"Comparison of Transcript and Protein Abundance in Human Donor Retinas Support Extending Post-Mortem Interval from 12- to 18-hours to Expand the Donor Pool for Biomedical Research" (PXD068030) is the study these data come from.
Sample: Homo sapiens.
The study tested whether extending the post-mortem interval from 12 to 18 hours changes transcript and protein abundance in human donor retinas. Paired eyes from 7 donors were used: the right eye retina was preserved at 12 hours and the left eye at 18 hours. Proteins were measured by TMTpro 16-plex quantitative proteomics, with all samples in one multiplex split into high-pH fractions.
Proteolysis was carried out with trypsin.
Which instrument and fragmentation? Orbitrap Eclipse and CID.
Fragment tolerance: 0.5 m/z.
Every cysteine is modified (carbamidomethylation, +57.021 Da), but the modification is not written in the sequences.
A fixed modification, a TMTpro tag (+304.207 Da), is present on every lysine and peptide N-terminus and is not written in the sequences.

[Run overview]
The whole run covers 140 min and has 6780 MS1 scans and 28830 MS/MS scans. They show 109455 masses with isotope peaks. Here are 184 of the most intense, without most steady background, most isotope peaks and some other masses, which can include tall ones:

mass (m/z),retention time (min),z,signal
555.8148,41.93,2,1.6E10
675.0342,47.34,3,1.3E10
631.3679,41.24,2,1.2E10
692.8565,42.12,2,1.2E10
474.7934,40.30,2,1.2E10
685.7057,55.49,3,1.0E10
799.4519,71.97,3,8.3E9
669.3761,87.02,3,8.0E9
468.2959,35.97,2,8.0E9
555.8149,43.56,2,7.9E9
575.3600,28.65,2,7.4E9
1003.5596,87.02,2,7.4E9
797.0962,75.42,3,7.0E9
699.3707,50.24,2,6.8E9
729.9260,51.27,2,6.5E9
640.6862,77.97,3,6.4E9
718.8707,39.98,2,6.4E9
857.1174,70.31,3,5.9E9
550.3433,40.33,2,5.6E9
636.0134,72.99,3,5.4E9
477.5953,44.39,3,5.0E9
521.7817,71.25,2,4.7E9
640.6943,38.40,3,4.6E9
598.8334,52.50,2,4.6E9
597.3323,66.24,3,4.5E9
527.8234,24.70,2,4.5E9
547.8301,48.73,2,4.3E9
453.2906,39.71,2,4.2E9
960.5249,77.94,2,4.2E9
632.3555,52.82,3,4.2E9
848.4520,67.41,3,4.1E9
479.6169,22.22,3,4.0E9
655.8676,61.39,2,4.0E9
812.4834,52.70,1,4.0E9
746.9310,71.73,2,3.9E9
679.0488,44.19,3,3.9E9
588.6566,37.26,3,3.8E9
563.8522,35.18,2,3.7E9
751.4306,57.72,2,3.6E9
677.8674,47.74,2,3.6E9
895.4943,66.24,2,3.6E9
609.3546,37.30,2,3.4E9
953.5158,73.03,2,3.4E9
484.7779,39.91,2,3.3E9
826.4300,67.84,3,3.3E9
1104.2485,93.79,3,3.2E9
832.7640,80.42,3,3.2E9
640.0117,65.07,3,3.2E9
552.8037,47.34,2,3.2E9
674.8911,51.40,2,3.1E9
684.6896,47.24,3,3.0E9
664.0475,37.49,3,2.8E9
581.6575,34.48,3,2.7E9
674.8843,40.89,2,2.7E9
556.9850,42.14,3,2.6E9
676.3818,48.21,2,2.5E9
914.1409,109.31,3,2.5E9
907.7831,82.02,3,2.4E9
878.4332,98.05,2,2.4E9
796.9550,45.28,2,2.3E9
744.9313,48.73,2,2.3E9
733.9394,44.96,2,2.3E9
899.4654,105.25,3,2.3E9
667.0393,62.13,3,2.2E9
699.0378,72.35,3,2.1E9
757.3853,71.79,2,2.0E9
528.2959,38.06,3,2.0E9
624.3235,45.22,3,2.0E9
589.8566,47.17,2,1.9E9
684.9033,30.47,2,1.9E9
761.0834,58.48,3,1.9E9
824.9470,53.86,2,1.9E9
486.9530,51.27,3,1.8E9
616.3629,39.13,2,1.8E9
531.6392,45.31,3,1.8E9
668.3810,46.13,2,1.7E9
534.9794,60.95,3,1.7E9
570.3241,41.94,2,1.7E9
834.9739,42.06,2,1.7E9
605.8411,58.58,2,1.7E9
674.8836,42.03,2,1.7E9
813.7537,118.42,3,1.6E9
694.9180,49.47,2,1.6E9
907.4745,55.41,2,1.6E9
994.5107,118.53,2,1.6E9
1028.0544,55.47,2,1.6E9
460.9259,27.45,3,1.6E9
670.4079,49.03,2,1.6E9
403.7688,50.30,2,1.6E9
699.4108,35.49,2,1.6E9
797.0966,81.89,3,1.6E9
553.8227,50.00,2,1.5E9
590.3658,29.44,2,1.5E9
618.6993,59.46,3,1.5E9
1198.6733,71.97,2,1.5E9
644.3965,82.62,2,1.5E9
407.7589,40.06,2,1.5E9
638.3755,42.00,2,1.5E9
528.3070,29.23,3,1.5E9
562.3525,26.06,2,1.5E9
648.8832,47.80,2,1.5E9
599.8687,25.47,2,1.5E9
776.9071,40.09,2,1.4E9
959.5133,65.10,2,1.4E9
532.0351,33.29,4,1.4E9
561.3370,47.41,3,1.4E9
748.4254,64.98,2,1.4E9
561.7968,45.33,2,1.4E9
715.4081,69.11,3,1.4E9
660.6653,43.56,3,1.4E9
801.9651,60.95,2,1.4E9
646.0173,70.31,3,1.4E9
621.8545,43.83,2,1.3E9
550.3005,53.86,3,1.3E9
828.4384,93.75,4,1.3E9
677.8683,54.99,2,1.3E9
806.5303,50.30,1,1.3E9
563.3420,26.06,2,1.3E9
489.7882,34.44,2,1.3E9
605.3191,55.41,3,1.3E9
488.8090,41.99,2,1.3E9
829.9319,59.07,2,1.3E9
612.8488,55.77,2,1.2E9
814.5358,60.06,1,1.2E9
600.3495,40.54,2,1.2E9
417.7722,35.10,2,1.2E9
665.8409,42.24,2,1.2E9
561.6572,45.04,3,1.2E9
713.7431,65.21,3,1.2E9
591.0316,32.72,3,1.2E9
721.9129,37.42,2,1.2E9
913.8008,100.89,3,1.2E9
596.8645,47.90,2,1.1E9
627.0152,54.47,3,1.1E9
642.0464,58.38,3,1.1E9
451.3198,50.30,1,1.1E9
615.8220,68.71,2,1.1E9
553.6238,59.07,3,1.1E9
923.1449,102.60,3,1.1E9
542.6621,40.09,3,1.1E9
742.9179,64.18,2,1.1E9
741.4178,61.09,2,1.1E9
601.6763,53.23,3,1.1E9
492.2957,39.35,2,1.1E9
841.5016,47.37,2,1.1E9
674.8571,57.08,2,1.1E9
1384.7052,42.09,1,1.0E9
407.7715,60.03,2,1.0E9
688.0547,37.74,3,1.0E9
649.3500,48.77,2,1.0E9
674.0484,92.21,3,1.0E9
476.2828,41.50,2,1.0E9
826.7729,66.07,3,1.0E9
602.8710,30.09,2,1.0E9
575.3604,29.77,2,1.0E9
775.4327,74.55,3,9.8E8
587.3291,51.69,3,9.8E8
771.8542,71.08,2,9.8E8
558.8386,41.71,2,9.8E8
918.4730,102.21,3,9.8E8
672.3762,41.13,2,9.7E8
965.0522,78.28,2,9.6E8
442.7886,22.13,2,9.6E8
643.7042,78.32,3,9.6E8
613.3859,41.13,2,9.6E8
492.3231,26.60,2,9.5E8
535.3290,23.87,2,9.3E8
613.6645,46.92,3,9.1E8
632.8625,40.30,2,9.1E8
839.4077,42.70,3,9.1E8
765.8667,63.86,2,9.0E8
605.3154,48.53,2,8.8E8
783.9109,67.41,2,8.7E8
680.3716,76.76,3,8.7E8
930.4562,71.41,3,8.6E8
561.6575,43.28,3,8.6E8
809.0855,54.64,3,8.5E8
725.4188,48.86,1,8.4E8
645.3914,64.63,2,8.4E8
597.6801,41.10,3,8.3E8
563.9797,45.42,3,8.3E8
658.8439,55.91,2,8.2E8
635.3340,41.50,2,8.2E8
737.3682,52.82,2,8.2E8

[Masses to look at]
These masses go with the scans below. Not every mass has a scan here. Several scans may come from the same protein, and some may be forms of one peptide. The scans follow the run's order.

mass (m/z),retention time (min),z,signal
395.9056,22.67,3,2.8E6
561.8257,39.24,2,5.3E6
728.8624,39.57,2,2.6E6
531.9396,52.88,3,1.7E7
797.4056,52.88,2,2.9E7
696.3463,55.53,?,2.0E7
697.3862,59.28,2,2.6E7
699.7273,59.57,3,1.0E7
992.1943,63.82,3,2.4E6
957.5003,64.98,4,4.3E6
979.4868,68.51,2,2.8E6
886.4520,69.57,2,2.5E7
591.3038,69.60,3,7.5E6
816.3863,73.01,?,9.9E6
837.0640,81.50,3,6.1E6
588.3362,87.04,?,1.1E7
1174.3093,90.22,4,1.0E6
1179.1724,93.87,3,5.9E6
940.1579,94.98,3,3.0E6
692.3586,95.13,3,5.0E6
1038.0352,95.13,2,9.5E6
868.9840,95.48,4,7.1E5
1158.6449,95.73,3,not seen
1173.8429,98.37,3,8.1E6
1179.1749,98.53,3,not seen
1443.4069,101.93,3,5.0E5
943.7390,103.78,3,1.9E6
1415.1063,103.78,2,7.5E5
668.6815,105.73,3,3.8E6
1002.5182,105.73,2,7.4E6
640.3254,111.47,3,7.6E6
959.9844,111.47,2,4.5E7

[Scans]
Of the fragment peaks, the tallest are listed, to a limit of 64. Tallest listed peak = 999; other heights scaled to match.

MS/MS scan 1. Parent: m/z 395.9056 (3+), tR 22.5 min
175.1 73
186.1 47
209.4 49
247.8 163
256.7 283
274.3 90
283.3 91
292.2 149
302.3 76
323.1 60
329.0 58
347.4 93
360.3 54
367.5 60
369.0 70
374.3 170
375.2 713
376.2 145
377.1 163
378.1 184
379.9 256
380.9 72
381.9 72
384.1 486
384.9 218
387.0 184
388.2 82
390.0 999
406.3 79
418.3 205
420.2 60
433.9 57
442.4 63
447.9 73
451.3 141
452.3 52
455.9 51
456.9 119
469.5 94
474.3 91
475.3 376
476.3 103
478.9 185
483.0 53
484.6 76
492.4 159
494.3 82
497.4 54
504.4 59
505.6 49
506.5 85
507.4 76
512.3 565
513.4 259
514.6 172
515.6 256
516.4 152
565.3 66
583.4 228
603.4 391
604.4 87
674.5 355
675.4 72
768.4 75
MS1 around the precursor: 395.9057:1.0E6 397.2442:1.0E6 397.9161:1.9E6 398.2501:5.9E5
Ranked matches: {"IGQAHTVR": "firm"}
Protein: Diacylglycerol kinase epsilon (DGKE, P52429)
Marked peaks:
175.1 → y1
274.3 → y2
375.2 → y3
512.3 → y4
256.7 → y4^2
583.4 → y5
292.2 → y5^2
768.4 → y7
418.3 → b1
475.3 → b2
603.4 → b3
674.5 → b4
406.3 → b5^2
456.9 → b6^2
506.5 → b7^2
494.3 → y4-H2O
247.8 → y4-H2O^2
565.3 → y5-H2O
283.3 → y5-H2O^2
390.0 → parent-H2O^3
376.2 → y3 13C
476.3 → b2 13C
513.4 → y4 13C
604.4 → b3 13C
675.4 → b4 13C

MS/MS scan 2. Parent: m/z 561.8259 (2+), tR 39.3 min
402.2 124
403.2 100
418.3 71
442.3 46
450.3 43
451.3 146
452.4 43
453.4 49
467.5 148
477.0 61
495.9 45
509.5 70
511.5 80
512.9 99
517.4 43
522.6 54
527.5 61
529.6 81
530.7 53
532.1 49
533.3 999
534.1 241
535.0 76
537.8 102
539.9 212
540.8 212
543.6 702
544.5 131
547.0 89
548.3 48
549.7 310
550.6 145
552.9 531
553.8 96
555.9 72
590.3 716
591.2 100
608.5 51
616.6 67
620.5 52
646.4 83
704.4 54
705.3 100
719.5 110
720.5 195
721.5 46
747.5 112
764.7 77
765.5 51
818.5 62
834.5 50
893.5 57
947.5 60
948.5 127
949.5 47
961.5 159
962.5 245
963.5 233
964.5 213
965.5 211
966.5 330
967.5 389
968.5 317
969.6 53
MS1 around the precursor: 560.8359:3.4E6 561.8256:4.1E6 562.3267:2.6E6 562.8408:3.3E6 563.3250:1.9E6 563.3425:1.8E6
Ranked matches: {"LDLTSNR": "firm"}
Protein: Leucine-rich repeat and fibronectin type-III domain-containing protein 2 (LRFN2, Q9ULH4) (or a close relative)
Marked peaks:
590.3 → y5
705.3 → y6
418.3 → b1
533.3 → b2
646.4 → b3
747.5 → b4
834.5 → b5
948.5 → b6
552.9 → parent-H2O^2
591.2 → y5 13C
949.5 → b6 13C

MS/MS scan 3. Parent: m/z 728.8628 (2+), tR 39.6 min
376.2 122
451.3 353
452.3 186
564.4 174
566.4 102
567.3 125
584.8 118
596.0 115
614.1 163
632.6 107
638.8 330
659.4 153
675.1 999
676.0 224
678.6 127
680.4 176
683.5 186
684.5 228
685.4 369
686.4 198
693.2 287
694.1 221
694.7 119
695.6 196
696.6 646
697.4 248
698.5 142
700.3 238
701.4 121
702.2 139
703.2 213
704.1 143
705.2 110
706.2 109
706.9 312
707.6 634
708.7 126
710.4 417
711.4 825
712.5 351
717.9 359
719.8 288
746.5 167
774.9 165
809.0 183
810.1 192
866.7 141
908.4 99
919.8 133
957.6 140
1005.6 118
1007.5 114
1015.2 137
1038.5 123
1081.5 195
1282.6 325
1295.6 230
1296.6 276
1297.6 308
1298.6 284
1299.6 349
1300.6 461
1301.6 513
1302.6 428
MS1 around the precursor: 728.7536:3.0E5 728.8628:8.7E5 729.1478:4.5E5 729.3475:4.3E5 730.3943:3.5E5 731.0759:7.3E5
Ranked matches: {"ASTWGTVCDR": "good"}
Protein: Lysyl oxidase homolog 3 (LOXL3, P58215)
Marked peaks:
707.6 → y6
1081.5 → y9
376.2 → b1
564.4 → b3
908.4 → b6
1007.5 → b7
1282.6 → b9
719.8 → parent-H2O^2
708.7 → y6 13C

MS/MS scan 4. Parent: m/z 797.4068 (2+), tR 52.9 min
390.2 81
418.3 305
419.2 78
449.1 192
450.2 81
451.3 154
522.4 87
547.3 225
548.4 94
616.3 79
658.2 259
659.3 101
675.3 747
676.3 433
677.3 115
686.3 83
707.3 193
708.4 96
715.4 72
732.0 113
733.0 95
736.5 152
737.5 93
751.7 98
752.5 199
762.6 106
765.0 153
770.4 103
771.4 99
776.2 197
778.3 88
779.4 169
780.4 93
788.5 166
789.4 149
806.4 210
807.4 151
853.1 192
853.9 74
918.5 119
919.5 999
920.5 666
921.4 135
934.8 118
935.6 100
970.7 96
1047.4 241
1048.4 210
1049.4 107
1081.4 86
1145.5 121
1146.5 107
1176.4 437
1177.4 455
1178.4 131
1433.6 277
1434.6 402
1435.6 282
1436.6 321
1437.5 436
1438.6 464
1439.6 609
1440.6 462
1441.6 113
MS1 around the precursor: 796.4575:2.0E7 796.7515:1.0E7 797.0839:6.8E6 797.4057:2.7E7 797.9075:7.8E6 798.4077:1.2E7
Ranked matches: {"IECVLPENCR": "firm"}
Protein: Regucalcin (RGN, Q15493)
Marked peaks:
449.1 → y3
675.3 → y5
1047.4 → y8
1176.4 → y9
418.3 → b1
547.3 → b2
707.3 → b3
806.4 → b4
919.5 → b5
1145.5 → b7
658.2 → y5-NH3
390.2 → a1
419.2 → b1 13C
450.2 → y3 13C
548.4 → b2 13C
659.3 → y5-NH3 13C
676.3 → y5 13C
708.4 → b3 13C
920.5 → b5 13C
1146.5 → b7 13C

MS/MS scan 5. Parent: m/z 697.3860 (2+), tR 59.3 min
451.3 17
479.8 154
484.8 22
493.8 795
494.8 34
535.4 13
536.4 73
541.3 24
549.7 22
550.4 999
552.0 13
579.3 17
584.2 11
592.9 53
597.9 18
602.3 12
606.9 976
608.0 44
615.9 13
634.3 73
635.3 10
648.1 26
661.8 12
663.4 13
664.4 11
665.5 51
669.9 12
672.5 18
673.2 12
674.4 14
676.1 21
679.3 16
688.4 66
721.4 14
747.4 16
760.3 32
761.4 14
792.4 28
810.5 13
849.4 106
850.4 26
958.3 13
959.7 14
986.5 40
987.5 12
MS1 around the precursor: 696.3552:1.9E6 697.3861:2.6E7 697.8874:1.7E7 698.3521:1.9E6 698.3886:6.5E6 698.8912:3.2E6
Ranked matches: {"ITDSAGHILY": "firm"}
Protein: Transmembrane emp24 domain-containing protein 10 (TMED10, P49755)
Marked peaks:
760.3 → y7
634.3 → b3
792.4 → b5
849.4 → b6
986.5 → b7
493.8 → b7^2
550.4 → b8^2
606.9 → b9^2
479.8 → y9-H2O^2
688.4 → parent-H2O^2
635.3 → b3 13C
761.4 → y7 13C
850.4 → b6 13C
987.5 → b7 13C

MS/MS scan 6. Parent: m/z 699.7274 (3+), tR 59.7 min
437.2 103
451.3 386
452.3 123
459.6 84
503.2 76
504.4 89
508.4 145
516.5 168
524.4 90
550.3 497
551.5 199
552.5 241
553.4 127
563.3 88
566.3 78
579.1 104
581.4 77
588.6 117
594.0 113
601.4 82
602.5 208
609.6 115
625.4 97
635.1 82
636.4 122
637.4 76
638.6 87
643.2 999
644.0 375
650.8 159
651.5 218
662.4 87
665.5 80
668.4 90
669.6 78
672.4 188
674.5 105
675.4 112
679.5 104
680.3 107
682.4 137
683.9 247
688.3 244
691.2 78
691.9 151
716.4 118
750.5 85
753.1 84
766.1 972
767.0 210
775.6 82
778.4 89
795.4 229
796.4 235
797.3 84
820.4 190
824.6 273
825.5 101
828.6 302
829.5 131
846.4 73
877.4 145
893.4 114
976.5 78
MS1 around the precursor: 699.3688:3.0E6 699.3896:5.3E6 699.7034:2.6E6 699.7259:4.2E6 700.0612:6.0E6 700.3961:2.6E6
Ranked matches: {"EQSAVVLATVDNDK": "fair"}
Protein: Regucalcin (RGN, Q15493), if the peptide is right
Marked peaks:
451.3 → y1
566.3 → y2
680.3 → y3
795.4 → y4
516.5 → b7^2
602.5 → b9^2
581.4 → y8-H2O^2
643.2 → b10-H2O^2
452.3 → y1 13C

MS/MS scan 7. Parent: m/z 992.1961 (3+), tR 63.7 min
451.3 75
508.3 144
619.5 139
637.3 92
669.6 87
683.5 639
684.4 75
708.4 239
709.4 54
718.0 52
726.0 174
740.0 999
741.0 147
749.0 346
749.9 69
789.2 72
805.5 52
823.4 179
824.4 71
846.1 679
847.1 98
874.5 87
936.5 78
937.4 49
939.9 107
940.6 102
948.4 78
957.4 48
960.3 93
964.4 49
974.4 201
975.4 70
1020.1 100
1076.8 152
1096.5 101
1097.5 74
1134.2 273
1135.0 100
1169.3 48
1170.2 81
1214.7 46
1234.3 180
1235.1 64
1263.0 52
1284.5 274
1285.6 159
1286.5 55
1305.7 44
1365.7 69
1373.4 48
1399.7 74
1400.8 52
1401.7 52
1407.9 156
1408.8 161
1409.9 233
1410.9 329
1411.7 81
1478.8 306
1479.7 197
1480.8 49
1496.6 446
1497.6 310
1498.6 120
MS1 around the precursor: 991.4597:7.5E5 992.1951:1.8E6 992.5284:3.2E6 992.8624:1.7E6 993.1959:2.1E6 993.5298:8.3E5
Ranked matches: {"LEKEEQIPDGMCIDAEGK": "firm"}
Protein: Regucalcin (RGN, Q15493)
Marked peaks:
451.3 → y1
508.3 → y2
637.3 → y3
708.4 → y4
823.4 → y5
936.5 → y6
1096.5 → y7
1284.5 → y9
1399.7 → y10
1496.6 → y11
749.0 → y11^2
1214.7 → y16^2
1365.7 → b6
683.5 → b6^2
1478.8 → b7
740.0 → b7^2
846.1 → b9^2
874.5 → b10^2
939.9 → b11^2
1020.1 → b12^2
1076.8 → b13^2
1134.2 → b14^2
1234.3 → b16^2
619.5 → b5^2 or y3-H2O
709.4 → y4 13C
824.4 → y5 13C
937.4 → y6 13C
1097.5 → y7 13C
1285.6 → y9 13C
1400.8 → y10 13C
1479.7 → b7 13C
1497.6 → y11 13C

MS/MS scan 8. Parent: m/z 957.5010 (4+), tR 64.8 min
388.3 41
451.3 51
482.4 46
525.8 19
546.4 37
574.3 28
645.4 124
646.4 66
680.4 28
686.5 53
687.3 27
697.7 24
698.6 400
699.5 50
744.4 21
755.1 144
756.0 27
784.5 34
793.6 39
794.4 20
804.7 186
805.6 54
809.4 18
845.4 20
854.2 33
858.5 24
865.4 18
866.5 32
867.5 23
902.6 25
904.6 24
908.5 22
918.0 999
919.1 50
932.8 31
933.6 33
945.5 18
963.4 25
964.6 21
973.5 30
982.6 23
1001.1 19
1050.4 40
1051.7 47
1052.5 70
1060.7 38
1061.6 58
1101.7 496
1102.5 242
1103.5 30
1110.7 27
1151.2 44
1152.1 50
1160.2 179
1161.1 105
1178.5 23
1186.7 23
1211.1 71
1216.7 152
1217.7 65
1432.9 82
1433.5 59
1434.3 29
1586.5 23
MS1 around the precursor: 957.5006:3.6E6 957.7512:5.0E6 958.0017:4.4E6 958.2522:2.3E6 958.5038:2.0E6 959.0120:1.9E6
Ranked matches: {"TEDGSANAGADYEFTEGTVVLKPGETQK": "firm"}
Protein: Sodium/calcium exchanger 3 (SLC8A3, P57103)
Marked peaks:
451.3 → y1
680.4 → y3
809.4 → y4
866.5 → y5
963.4 → y6
482.4 → y6^2
698.6 → y7^2
755.1 → y8^2
804.7 → y9^2
854.2 → y10^2
904.6 → y11^2
865.4 → b6
1050.4 → b8
1178.5 → b10
1110.7 → b19^2
1160.2 → b20^2
1216.7 → b21^2
1432.9 → b22^2
1101.7 → b19-H2O^2

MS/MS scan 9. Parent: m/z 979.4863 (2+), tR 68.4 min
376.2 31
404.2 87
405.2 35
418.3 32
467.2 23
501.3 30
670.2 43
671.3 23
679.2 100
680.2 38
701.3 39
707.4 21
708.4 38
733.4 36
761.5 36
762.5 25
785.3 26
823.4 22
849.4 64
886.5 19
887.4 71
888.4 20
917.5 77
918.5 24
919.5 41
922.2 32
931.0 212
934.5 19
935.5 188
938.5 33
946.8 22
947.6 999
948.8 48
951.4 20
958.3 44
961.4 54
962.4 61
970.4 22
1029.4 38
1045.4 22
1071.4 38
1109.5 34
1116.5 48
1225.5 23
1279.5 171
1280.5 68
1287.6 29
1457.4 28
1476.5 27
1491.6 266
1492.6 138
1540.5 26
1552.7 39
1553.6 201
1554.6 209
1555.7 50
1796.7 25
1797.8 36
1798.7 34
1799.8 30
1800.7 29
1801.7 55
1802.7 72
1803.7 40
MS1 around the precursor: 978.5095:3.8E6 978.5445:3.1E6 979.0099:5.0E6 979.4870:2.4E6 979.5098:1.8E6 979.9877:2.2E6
Ranked matches: {"LWEGM(+15.99)GDETYPLAR": "tentative"}
Protein: Diacylglycerol kinase epsilon (DGKE, P52429), if the peptide is right
Marked peaks:
849.4 → y7
1225.5 → y11
418.3 → b1
733.4 → b3
1109.5 → b7
947.6 → y8-NH3
919.5 → b5-H2O
948.8 → y8-NH3 13C

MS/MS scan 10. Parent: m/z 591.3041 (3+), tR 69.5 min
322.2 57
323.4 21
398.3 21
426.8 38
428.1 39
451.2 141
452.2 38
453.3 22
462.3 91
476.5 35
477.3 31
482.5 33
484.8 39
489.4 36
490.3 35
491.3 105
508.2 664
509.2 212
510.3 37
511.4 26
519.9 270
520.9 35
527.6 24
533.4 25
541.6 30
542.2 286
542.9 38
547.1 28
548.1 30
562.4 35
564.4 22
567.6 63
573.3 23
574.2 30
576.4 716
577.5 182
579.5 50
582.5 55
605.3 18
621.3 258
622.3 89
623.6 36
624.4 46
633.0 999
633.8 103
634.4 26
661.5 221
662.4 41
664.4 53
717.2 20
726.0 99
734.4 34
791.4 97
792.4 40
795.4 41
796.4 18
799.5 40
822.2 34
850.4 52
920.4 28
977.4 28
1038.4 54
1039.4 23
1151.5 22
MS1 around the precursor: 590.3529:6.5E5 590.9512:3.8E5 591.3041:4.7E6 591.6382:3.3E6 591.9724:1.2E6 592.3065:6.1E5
Ranked matches: {"SGTNMGEGLLGEFR": "firm"}
Protein: Diacylglycerol kinase epsilon (DGKE, P52429)
Marked peaks:
322.2 → y2
451.2 → y3
508.2 → y4
621.3 → y5
734.4 → y6
791.4 → y7
920.4 → y8
977.4 → y9
489.4 → y9^2
664.4 → b4
795.4 → b5
1038.4 → b8
519.9 → b8^2
1151.5 → b9
576.4 → b9^2
633.0 → b10^2
661.5 → b11^2
726.0 → b12^2
491.3 → b7^2 or y4-NH3
452.2 → y3 13C
509.2 → y4 13C
622.3 → y5 13C
792.4 → y7 13C
796.4 → b5 13C
1039.4 → b8 13C

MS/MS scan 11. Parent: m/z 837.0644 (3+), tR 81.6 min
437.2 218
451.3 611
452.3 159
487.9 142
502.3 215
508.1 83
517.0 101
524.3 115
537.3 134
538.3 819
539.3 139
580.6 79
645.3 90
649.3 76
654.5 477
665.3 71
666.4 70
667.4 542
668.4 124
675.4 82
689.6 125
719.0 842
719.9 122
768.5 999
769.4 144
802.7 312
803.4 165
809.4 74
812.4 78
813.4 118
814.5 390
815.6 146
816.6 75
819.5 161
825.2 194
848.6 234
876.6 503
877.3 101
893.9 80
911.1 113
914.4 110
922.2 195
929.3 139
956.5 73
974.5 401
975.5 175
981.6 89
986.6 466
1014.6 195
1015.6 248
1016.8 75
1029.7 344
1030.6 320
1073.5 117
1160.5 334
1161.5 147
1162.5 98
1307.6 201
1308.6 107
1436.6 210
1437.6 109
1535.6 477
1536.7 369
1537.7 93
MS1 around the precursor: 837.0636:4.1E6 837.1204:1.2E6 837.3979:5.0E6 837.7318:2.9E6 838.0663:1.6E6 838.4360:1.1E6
Ranked matches: {"TTEDYDMFEVCFESK": "firm"}
Protein: Transmembrane emp24 domain-containing protein 10 (TMED10, P49755)
Marked peaks:
451.3 → y1
538.3 → y2
667.4 → y3
814.5 → y4
974.5 → y5
487.9 → y5^2
1073.5 → y6
537.3 → y6^2
675.4 → y8^2
914.4 → b5
1160.5 → b7
580.6 → b7^2
1307.6 → b8
654.5 → b8^2
1436.6 → b9
719.0 → b9^2
1535.6 → b10
768.5 → b10^2
848.6 → b11^2
922.2 → b12^2
986.6 → b13^2
649.3 → y3-H2O
956.5 → y5-H2O
645.3 → b8-H2O^2
452.3 → y1 13C
539.3 → y2 13C
668.4 → y3 13C
815.6 → y4 13C
975.5 → y5 13C
1161.5 → b7 13C
1308.6 → b8 13C
1437.6 → b9 13C
1536.7 → b10 13C

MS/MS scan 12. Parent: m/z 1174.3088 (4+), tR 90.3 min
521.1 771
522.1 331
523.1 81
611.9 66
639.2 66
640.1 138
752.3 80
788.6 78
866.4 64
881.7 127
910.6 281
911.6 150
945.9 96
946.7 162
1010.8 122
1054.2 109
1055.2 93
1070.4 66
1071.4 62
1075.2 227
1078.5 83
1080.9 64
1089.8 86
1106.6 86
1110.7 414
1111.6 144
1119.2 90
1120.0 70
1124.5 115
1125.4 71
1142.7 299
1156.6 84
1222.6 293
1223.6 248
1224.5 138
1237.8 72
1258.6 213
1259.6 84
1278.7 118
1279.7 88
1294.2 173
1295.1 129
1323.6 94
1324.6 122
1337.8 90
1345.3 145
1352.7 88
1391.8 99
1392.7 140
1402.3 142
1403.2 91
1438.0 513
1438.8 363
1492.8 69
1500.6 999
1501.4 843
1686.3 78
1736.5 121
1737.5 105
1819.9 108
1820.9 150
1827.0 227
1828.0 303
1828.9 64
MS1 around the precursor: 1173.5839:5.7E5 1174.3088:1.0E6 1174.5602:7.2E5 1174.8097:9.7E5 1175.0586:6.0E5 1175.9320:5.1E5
Ranked matches: {"KEPDAEPAEGEEEEAQPAATDAPNGDLTPEMILSMMDR picked at isotope +1": "good", "KEPDAEPAEGEEEEAQPAATDAPN(+0.98)GDLTPEMILSMMDR": "speculative"}
A deamidated peptide is hard to tell from a heavier isotope of the unmodified one.
Protein: Transcriptional repressor CTCF (CTCF, P49711)
Marked peaks (best match):
639.2 → y5
752.3 → y6
1222.6 → y10
611.9 → y10^2
1323.6 → y11
1819.9 → y16
910.6 → y16^2
1054.2 → y19^2
1089.8 → y20^2
1237.8 → y23^2
1337.8 → y25^2
866.4 → b2
1078.5 → b4
1278.7 → b6
640.1 → b6^2
788.6 → b9^2
881.7 → b11^2
1010.8 → b13^2
1075.2 → b14^2
1110.7 → b15^2
1258.6 → b18^2
1294.2 → b19^2
1438.0 → b22^2
1736.5 → b28^2
945.9 → y17^2 or b12^2
1402.3 → y26^2 or b21^2
1223.6 → y10 13C
1279.7 → b6 13C
1820.9 → y16 13C

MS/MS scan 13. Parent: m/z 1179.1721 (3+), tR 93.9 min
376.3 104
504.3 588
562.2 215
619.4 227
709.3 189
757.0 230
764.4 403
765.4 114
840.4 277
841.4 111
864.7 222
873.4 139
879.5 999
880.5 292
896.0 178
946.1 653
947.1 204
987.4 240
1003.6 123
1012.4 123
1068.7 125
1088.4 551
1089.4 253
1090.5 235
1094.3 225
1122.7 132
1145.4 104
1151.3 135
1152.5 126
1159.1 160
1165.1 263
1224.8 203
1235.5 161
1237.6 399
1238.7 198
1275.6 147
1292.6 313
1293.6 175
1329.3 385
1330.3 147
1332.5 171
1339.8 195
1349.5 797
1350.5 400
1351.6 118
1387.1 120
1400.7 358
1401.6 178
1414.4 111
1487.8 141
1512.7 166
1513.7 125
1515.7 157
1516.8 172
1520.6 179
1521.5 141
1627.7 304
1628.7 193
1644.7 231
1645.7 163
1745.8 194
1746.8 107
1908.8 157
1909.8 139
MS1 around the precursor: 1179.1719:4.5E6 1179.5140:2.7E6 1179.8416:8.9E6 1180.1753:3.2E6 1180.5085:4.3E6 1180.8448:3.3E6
Ranked matches: {"AQPYDPNFYDETYDYGGFTM(+15.99)MFDDR(+0.98)R": "fair", "AQPYDPNFYDETYDYGGFTMM(+15.99)FDDR(+0.98)R": "speculative", "AQPYDPNFYDETYDYGGFTM(+15.99)MFDDRR(+0.98)": "speculative"}
The fragments leave the site open.
Protein: Heterogeneous nuclear ribonucleoprotein K (HNRNPK, P61978)
Marked peaks (best match):
562.2 → y4
709.3 → y5
840.4 → y6
987.4 → y7
1088.4 → y8
1235.5 → y9
1292.6 → y10
1349.5 → y11
1512.7 → y12
757.0 → y12^2
1627.7 → y13
896.0 → y14^2
1068.7 → y17^2
1329.3 → y21^2
1516.8 → y24^2
376.3 → b1
504.3 → b2
764.4 → b4
879.5 → b5
1237.6 → b8
619.4 → b8^2
1400.7 → b9
1515.7 → b10
1644.7 → b11
1745.8 → b12
873.4 → b12^2
1908.8 → b13
1012.4 → b14^2
1094.3 → b15^2
1122.7 → b16^2
1151.3 → b17^2
1224.8 → b18^2
1414.4 → b21^2
1487.8 → b22^2
1332.5 → y11-NH3
1003.6 → b14-H2O^2
1339.8 → b20-H2O^2
946.1 → b13-H2O^2 or y15^2
765.4 → b4 13C
841.4 → y6 13C
880.5 → b5 13C
1089.4 → y8 13C
1238.7 → b8 13C
1293.6 → y10 13C
1350.5 → y11 13C
1401.6 → b9 13C
1513.7 → y12 13C
1628.7 → y13 13C
1645.7 → b11 13C
1746.8 → b12 13C
1909.8 → b13 13C

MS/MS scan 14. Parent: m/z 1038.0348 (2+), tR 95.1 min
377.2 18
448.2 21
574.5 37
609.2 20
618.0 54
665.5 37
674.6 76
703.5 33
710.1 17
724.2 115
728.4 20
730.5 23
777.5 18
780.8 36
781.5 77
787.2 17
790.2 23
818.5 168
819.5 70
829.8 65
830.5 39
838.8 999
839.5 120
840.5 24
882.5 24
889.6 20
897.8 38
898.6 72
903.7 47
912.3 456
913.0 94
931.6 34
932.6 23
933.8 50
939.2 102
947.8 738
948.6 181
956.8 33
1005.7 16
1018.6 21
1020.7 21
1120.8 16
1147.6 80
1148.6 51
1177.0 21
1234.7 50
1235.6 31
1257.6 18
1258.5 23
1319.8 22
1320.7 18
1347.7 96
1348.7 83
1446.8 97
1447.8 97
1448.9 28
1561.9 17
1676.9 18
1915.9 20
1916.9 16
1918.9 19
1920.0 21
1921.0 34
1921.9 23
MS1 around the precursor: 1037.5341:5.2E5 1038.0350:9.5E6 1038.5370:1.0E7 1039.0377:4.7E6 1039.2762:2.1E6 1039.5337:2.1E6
Ranked matches: {"RLEDLSESIVNDFAY": "firm"}
Protein: Transmembrane emp24 domain-containing protein 10 (TMED10, P49755)
Marked peaks:
728.4 → y6
574.5 → b2
703.5 → b3
818.5 → b4
931.6 → b5
1018.6 → b6
1147.6 → b7
1234.7 → b8
618.0 → b8^2
1347.7 → b9
1446.8 → b10
724.2 → b10^2
838.8 → b12^2
912.3 → b13^2
947.8 → b14^2
1319.8 → a9
819.5 → b4 13C
932.6 → b5 13C
1148.6 → b7 13C
1235.6 → b8 13C
1348.7 → b9 13C
1447.8 → b10 13C

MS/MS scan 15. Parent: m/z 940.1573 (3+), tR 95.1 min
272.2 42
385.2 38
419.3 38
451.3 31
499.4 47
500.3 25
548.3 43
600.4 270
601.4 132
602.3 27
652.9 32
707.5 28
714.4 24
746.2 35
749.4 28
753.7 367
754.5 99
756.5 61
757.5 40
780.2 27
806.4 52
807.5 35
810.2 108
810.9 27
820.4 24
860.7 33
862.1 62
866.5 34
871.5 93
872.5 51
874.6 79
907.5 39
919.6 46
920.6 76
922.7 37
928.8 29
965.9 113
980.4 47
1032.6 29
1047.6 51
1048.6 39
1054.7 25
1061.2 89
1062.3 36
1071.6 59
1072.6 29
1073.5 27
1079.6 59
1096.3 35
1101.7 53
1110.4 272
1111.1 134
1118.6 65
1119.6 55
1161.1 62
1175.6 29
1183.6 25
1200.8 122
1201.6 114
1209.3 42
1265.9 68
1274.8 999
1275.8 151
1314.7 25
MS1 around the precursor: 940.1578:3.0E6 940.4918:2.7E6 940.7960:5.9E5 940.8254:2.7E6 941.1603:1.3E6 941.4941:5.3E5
Ranked matches: {"CLEVLQASDNAIESLDGVTNLPR": "firm"}
Protein: Geranylgeranyl transferase type-2 subunit alpha (RABGGTA, Q92696)
Marked peaks:
272.2 → y2
385.2 → y3
499.4 → y4
600.4 → y5
756.5 → y7
871.5 → y8
1071.6 → y10
1200.8 → y11
707.5 → b3
806.4 → b4
919.6 → b5
1047.6 → b6
1118.6 → b7
753.7 → b11^2
810.2 → b12^2
874.6 → b13^2
1110.4 → b18^2
1183.6 → y11-NH3
965.9 → b15-H2O^2 or b15-NH3^2
601.4 → y5 13C
872.5 → y8 13C
1048.6 → b6 13C
1072.6 → y10 13C
1119.6 → b7 13C
1201.6 → y11 13C

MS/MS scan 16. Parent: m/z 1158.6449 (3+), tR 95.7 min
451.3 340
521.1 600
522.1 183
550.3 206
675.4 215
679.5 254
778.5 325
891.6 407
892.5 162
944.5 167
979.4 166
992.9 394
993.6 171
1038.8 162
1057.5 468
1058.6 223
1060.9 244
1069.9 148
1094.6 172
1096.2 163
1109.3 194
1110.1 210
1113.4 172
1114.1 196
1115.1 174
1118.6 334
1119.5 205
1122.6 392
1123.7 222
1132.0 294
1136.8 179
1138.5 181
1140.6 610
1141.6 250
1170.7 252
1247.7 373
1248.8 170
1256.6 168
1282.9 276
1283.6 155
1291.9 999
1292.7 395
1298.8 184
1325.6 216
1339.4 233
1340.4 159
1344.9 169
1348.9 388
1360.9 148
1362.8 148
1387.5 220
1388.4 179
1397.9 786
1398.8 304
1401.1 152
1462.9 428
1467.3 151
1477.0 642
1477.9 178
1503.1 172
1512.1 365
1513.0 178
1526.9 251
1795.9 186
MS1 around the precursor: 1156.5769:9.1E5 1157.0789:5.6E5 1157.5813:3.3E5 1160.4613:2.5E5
Ranked matches: {"QNQPTAIIQVEDQNTGAIENIIVEVK picked at isotope +1": "good", "QNQPTAIIQVEDQN(+0.98)TGAIENIIVEVK": "speculative"}
A deamidated peptide is hard to tell from a heavier isotope of the unmodified one.
Protein: Transcriptional repressor CTCF (CTCF, P49711)
Marked peaks (best match):
451.3 → y1
550.3 → y2
679.5 → y3
778.5 → y4
891.6 → y5
1118.6 → y7
1247.7 → y8
1360.9 → y9
1038.8 → y16^2
675.4 → b3
944.5 → b6
1170.7 → b8
1298.8 → b9
1526.9 → b11
992.9 → b15^2
1291.9 → b21^2
1512.1 → b25^2
1282.9 → b21-H2O^2
1339.4 → b22-H2O^2
1503.1 → b25-H2O^2
1057.5 → b7 or b17^2
1397.9 → b23^2 or b10
892.5 → y5 13C
1119.5 → y7 13C
1248.8 → y8 13C

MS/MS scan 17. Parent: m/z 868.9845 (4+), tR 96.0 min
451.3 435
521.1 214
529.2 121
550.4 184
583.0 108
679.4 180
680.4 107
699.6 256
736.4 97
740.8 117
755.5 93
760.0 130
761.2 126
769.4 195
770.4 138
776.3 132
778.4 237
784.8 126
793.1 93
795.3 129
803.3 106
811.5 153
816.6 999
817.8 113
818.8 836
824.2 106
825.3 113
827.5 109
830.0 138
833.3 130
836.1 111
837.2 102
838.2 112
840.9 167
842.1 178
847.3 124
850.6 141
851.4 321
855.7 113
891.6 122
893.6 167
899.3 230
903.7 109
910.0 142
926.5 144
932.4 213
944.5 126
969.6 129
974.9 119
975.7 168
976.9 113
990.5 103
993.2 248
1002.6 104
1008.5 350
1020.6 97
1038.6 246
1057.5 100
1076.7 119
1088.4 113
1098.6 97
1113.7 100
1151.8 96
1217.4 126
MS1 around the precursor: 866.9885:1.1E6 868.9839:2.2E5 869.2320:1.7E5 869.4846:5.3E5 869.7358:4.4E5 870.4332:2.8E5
Ranked matches: {"QNQPTAIIQVEDQNTGAIENIIVEVK": "good"}
Protein: Transcriptional repressor CTCF (CTCF, P49711)
Marked peaks:
451.3 → y1
550.4 → y2
679.4 → y3
778.4 → y4
891.6 → y5
1038.6 → y16^2
944.5 → b6
993.2 → b15^2
1113.7 → b18^2
926.5 → b6-H2O
1057.5 → b7 or b17^2

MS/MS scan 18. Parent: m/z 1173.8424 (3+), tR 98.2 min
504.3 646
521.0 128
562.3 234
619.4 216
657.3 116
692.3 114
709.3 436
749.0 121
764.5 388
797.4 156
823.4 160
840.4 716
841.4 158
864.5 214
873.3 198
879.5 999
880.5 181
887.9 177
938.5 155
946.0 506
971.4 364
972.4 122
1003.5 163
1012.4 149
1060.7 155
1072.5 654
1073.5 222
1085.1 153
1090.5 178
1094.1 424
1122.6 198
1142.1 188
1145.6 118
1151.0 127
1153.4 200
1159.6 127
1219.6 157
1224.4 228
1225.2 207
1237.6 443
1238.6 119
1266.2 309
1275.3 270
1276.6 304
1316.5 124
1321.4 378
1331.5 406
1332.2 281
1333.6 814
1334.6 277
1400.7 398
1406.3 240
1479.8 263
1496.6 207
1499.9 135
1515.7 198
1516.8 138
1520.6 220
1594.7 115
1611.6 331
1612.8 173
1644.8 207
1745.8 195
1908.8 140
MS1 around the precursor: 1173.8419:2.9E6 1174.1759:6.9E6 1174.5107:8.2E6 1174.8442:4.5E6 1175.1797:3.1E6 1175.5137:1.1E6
Ranked matches: {"AQPYDPNFYDETYDYGGFTMMFDDR(+0.98)R": "fair", "AQPYDPNFYDETYDYGGFTMMFDDRR(+0.98)": "speculative"}
The fragments leave the site open.
Protein: Heterogeneous nuclear ribonucleoprotein K (HNRNPK, P61978)
Marked peaks (best match):
562.3 → y4
709.3 → y5
840.4 → y6
971.4 → y7
1072.5 → y8
1276.6 → y10
1333.6 → y11
1496.6 → y12
749.0 → y12^2
1611.6 → y13
887.9 → y14^2
938.5 → y15^2
1060.7 → y17^2
1321.4 → y21^2
504.3 → b2
764.5 → b4
879.5 → b5
1090.5 → b7
1237.6 → b8
619.4 → b8^2
1400.7 → b9
1515.7 → b10
1644.8 → b11
1745.8 → b12
1908.8 → b13
1012.4 → b14^2
1094.1 → b15^2
1122.6 → b16^2
1151.0 → b17^2
1224.4 → b18^2
1275.3 → b19^2
1406.3 → b21^2
1479.8 → b22^2
1594.7 → b24^2
692.3 → y5-NH3
823.4 → y6-NH3
1316.5 → y11-NH3
797.4 → y13-H2O^2
946.0 → b13-H2O^2
1085.1 → b15-H2O^2
1266.2 → b19-H2O^2
1142.1 → y18^2 or b17-H2O^2
1219.6 → y9 or b8-H2O
841.4 → y6 13C
880.5 → b5 13C
972.4 → y7 13C
1238.6 → b8 13C
1334.6 → y11 13C
1516.8 → b10 13C
1612.8 → y13 13C

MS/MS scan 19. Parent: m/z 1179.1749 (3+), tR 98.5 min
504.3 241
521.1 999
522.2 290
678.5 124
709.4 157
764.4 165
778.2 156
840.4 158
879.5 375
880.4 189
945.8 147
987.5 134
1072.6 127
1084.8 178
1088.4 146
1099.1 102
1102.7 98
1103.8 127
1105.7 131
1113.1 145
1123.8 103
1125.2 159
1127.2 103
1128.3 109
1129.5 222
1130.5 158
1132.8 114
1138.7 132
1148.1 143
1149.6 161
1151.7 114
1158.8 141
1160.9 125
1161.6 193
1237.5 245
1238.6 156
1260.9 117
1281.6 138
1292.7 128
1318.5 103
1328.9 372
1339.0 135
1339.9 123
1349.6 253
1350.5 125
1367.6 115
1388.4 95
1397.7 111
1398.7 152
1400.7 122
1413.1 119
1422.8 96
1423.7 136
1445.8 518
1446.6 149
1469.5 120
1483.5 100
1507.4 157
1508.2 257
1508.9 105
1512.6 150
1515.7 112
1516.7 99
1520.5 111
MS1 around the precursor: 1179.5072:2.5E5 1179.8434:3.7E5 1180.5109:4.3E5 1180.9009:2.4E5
Ranked matches: {"AQPYDPNFYDETYDYGGFTM(+15.99)MFDDR(+0.98)R": "fair", "AQPYDPNFYDETYDYGGFTMM(+15.99)FDDR(+0.98)R": "speculative", "AQPYDPNFYDETYDYGGFTM(+15.99)MFDDRR(+0.98)": "speculative"}
The fragments leave the site open.
Protein: Heterogeneous nuclear ribonucleoprotein K (HNRNPK, P61978)
Marked peaks (best match):
709.4 → y5
840.4 → y6
987.5 → y7
1088.4 → y8
1292.7 → y10
1349.6 → y11
1512.6 → y12
1328.9 → y21^2
504.3 → b2
764.4 → b4
879.5 → b5
1400.7 → b9
1515.7 → b10
880.4 → b5 13C
1350.5 → y11 13C

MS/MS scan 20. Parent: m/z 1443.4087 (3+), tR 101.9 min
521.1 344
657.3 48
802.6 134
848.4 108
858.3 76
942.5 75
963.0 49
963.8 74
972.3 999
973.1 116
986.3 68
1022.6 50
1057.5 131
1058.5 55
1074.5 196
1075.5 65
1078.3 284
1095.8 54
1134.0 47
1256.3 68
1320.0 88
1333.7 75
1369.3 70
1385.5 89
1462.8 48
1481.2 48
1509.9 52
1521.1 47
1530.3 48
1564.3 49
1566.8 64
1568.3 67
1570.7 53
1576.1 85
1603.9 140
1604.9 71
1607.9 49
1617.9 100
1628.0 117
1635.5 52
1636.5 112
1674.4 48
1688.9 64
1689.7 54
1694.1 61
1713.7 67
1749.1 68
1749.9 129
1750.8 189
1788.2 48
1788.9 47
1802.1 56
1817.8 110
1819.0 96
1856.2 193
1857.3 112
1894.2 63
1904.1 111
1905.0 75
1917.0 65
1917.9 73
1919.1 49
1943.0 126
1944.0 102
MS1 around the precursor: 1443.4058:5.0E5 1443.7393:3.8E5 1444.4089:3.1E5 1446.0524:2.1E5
Ranked matches: {"EFFVDDFEELLEVQQPDPNQPKPEGSETSVLR picked at isotope +1": "good"}
Protein: Disco-interacting protein 2 homolog A (DIP2A, Q14689)
Marked peaks:
848.4 → y8
1074.5 → y10
1603.9 → y12
802.6 → y12^2
1943.0 → y15
972.3 → y15^2
1078.3 → y17^2
1320.0 → y21^2
1750.8 → y28^2
942.5 → b5
1057.5 → b6
1333.7 → b8
1688.9 → b11
1817.8 → b12
1917.0 → b13
1058.5 → b6 13C
1075.5 → y10 13C
1604.9 → y12 13C
1819.0 → b12 13C
1917.9 → b13 13C
1944.0 → y15 13C

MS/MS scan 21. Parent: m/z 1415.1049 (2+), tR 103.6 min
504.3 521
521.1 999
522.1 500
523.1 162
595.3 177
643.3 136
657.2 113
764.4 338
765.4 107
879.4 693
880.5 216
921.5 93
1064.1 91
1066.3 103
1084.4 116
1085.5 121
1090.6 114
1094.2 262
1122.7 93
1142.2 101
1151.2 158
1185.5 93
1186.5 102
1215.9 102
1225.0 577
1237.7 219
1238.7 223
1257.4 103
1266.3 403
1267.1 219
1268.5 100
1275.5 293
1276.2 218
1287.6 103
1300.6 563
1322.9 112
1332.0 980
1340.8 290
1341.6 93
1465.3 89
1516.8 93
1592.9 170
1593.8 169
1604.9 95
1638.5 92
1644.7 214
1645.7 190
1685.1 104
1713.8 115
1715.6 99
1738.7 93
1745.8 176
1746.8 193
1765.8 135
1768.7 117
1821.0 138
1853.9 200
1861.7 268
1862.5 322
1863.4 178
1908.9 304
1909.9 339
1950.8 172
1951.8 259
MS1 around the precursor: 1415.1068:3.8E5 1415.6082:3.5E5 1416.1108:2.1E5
Ranked matches: {"AQPYDPNFYDETYDYGGFTMM": "firm"}
Protein: Heterogeneous nuclear ribonucleoprotein K (HNRNPK, P61978)
Marked peaks:
643.3 → y6
921.5 → y8
1084.4 → y9
1185.5 → y10
1950.8 → y16
504.3 → b2
764.4 → b4
879.4 → b5
1090.6 → b7
1237.7 → b8
1644.7 → b11
1745.8 → b12
1908.9 → b13
765.4 → b4 13C
880.5 → b5 13C
1645.7 → b11 13C
1746.8 → b12 13C
1909.9 → b13 13C

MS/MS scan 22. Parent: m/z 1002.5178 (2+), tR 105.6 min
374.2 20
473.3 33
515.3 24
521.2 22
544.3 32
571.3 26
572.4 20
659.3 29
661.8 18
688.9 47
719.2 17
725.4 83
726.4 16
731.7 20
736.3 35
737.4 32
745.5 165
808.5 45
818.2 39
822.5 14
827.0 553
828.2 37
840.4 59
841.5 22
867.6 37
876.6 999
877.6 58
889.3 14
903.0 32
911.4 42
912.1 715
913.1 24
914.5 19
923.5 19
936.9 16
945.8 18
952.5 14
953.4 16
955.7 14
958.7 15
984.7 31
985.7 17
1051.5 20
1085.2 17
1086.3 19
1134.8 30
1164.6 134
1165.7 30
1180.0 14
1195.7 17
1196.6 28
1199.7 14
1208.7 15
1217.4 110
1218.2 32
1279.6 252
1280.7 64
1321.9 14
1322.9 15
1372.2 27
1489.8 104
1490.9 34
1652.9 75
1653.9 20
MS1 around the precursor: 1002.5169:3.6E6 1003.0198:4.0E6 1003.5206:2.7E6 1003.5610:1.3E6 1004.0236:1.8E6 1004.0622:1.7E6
Ranked matches: {"DGFLADQLDPIYVAY": "firm"}
Protein: Disco-interacting protein 2 homolog A (DIP2A, Q14689) (or a close relative)
Marked peaks:
515.3 → y4
725.4 → y6
840.4 → y7
1196.6 → y10
808.5 → b5
923.5 → b6
1051.5 → b7
1164.6 → b8
1279.6 → b9
1489.8 → b11
1652.9 → b12
726.4 → y6 13C
841.5 → y7 13C
1165.7 → b8 13C
1280.7 → b9 13C
1490.9 → b11 13C
1653.9 → b12 13C

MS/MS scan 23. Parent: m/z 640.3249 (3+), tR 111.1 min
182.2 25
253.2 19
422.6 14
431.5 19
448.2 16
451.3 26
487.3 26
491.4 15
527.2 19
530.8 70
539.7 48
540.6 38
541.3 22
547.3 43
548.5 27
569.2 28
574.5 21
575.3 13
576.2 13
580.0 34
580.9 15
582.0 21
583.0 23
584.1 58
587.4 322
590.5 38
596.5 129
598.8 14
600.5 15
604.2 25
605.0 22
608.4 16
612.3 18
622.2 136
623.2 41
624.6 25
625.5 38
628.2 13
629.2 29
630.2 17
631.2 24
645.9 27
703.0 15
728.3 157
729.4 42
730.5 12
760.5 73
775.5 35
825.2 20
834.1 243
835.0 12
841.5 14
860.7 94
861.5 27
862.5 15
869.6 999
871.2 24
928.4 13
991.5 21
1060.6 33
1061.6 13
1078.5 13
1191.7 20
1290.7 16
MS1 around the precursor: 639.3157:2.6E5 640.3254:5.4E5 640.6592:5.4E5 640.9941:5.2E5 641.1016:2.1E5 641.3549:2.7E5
Relative to scan 14, this peptide measures about 156.10 Da lighter. Shared peaks include scan 14's y6. Moved by the same mass: that scan's b3 to 547.3 (b2 here), b5 to 775.5 (b4 here), b7 to 991.5 (b6 here), b8 to 1078.5 (b7 here), b9 to 1191.7 (b8 here).
Ranked matches: {"LEDLSESIVNDFAY": "good"}
Protein: Transmembrane emp24 domain-containing protein 10 (TMED10, P49755)
Marked peaks:
182.2 → y1
629.2 → y5
728.3 → y6
928.4 → y8
547.3 → b2
775.5 → b4
991.5 → b6
1078.5 → b7
1191.7 → b8
596.5 → b8^2
1290.7 → b9
645.9 → b9^2
760.5 → b11^2
834.1 → b12^2
869.6 → b13^2
1060.6 → b7-H2O
530.8 → b7-H2O^2
587.4 → b8-H2O^2
860.7 → b13-H2O^2
729.4 → y6 13C
1061.6 → b7-H2O 13C

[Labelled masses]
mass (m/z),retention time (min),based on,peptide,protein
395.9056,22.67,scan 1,IGQAHTVR,DGKE
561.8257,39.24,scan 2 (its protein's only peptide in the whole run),LDLTSNR,LRFN2 (or a close relative) (rests on one peptide)
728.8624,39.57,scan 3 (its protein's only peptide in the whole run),ASTWGTVCDR,LOXL3 (rests on one peptide)
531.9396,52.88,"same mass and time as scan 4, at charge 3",IECVLPENCR,RGN
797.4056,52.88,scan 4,IECVLPENCR,RGN
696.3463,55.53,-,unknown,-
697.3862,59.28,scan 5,ITDSAGHILY,TMED10
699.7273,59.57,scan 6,EQSAVVLATVDNDK (uncertain),"RGN, if the peptide is right"
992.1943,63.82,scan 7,LEKEEQIPDGMCIDAEGK,RGN
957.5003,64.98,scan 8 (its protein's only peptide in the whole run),TEDGSANAGADYEFTEGTVVLKPGETQK,SLC8A3 (rests on one peptide)
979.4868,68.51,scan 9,LWEGM(+15.99)GDETYPLAR (uncertain),"DGKE, if the peptide is right"
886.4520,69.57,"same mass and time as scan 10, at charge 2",SGTNMGEGLLGEFR,DGKE
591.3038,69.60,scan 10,SGTNMGEGLLGEFR,DGKE
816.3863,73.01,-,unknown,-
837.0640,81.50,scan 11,TTEDYDMFEVCFESK,TMED10
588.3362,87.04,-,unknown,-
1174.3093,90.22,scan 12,KEPDAEPAEGEEEEAQPAATDAPNGDLTPEMILSMMDR picked at isotope +1,CTCF
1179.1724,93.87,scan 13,AQPYDPNFYDETYDYGGFTM(+15.99)MFDDR(+0.98)R (site uncertain),HNRNPK
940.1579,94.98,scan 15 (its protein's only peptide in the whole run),CLEVLQASDNAIESLDGVTNLPR,RABGGTA (rests on one peptide)
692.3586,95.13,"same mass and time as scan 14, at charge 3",RLEDLSESIVNDFAY,TMED10
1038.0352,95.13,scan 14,RLEDLSESIVNDFAY,TMED10
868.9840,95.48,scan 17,QNQPTAIIQVEDQNTGAIENIIVEVK,CTCF
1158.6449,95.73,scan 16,QNQPTAIIQVEDQNTGAIENIIVEVK picked at isotope +1,CTCF
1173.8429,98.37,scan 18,AQPYDPNFYDETYDYGGFTMMFDDR(+0.98)R (site uncertain),HNRNPK
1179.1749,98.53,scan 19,AQPYDPNFYDETYDYGGFTM(+15.99)MFDDR(+0.98)R (site uncertain),HNRNPK
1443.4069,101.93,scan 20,EFFVDDFEELLEVQQPDPNQPKPEGSETSVLR picked at isotope +1,DIP2A
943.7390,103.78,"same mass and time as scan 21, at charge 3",AQPYDPNFYDETYDYGGFTMM,HNRNPK
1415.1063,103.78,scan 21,AQPYDPNFYDETYDYGGFTMM,HNRNPK
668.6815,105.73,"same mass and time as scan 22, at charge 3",DGFLADQLDPIYVAY,DIP2A (or a close relative)
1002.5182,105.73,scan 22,DGFLADQLDPIYVAY,DIP2A (or a close relative)
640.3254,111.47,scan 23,LEDLSESIVNDFAY,TMED10
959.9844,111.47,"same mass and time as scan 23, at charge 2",LEDLSESIVNDFAY,TMED10

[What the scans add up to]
- Scans 1 and 10: 2 peptides of Diacylglycerol kinase epsilon (DGKE, P52429). These scans cover residues 228-241 and 501-508 of its 567 residues. Scan 9 may belong here too.
- Scans 4 and 7: 2 peptides of Regucalcin (RGN, Q15493). These scans cover residues 6-15 and 196-213 of its 299 residues. Scan 6 may belong here too.
- Scans 5, 11, 14 and 23: 4 peptides of Transmembrane emp24 domain-containing protein 10 (TMED10, P49755). These scans cover residues 76-85, 98-112 and 153-167 of its 219 residues.
- Scans 12, 16 and 17: 2 peptides of Transcriptional repressor CTCF (CTCF, P49711). These scans cover residues 664-727 of its 727 residues.
- Scans 13, 18, 19 and 21: 2 peptides of Heterogeneous nuclear ribonucleoprotein K (HNRNPK, P61978). These scans cover residues 222-247 of its 463 residues.
- Scans 20 and 22: 2 peptides of Disco-interacting protein 2 homolog A (DIP2A, Q14689). These scans cover residues 290-321 and 1555-1569 of its 1571 residues. 1 of the peptides could also come from a close relative.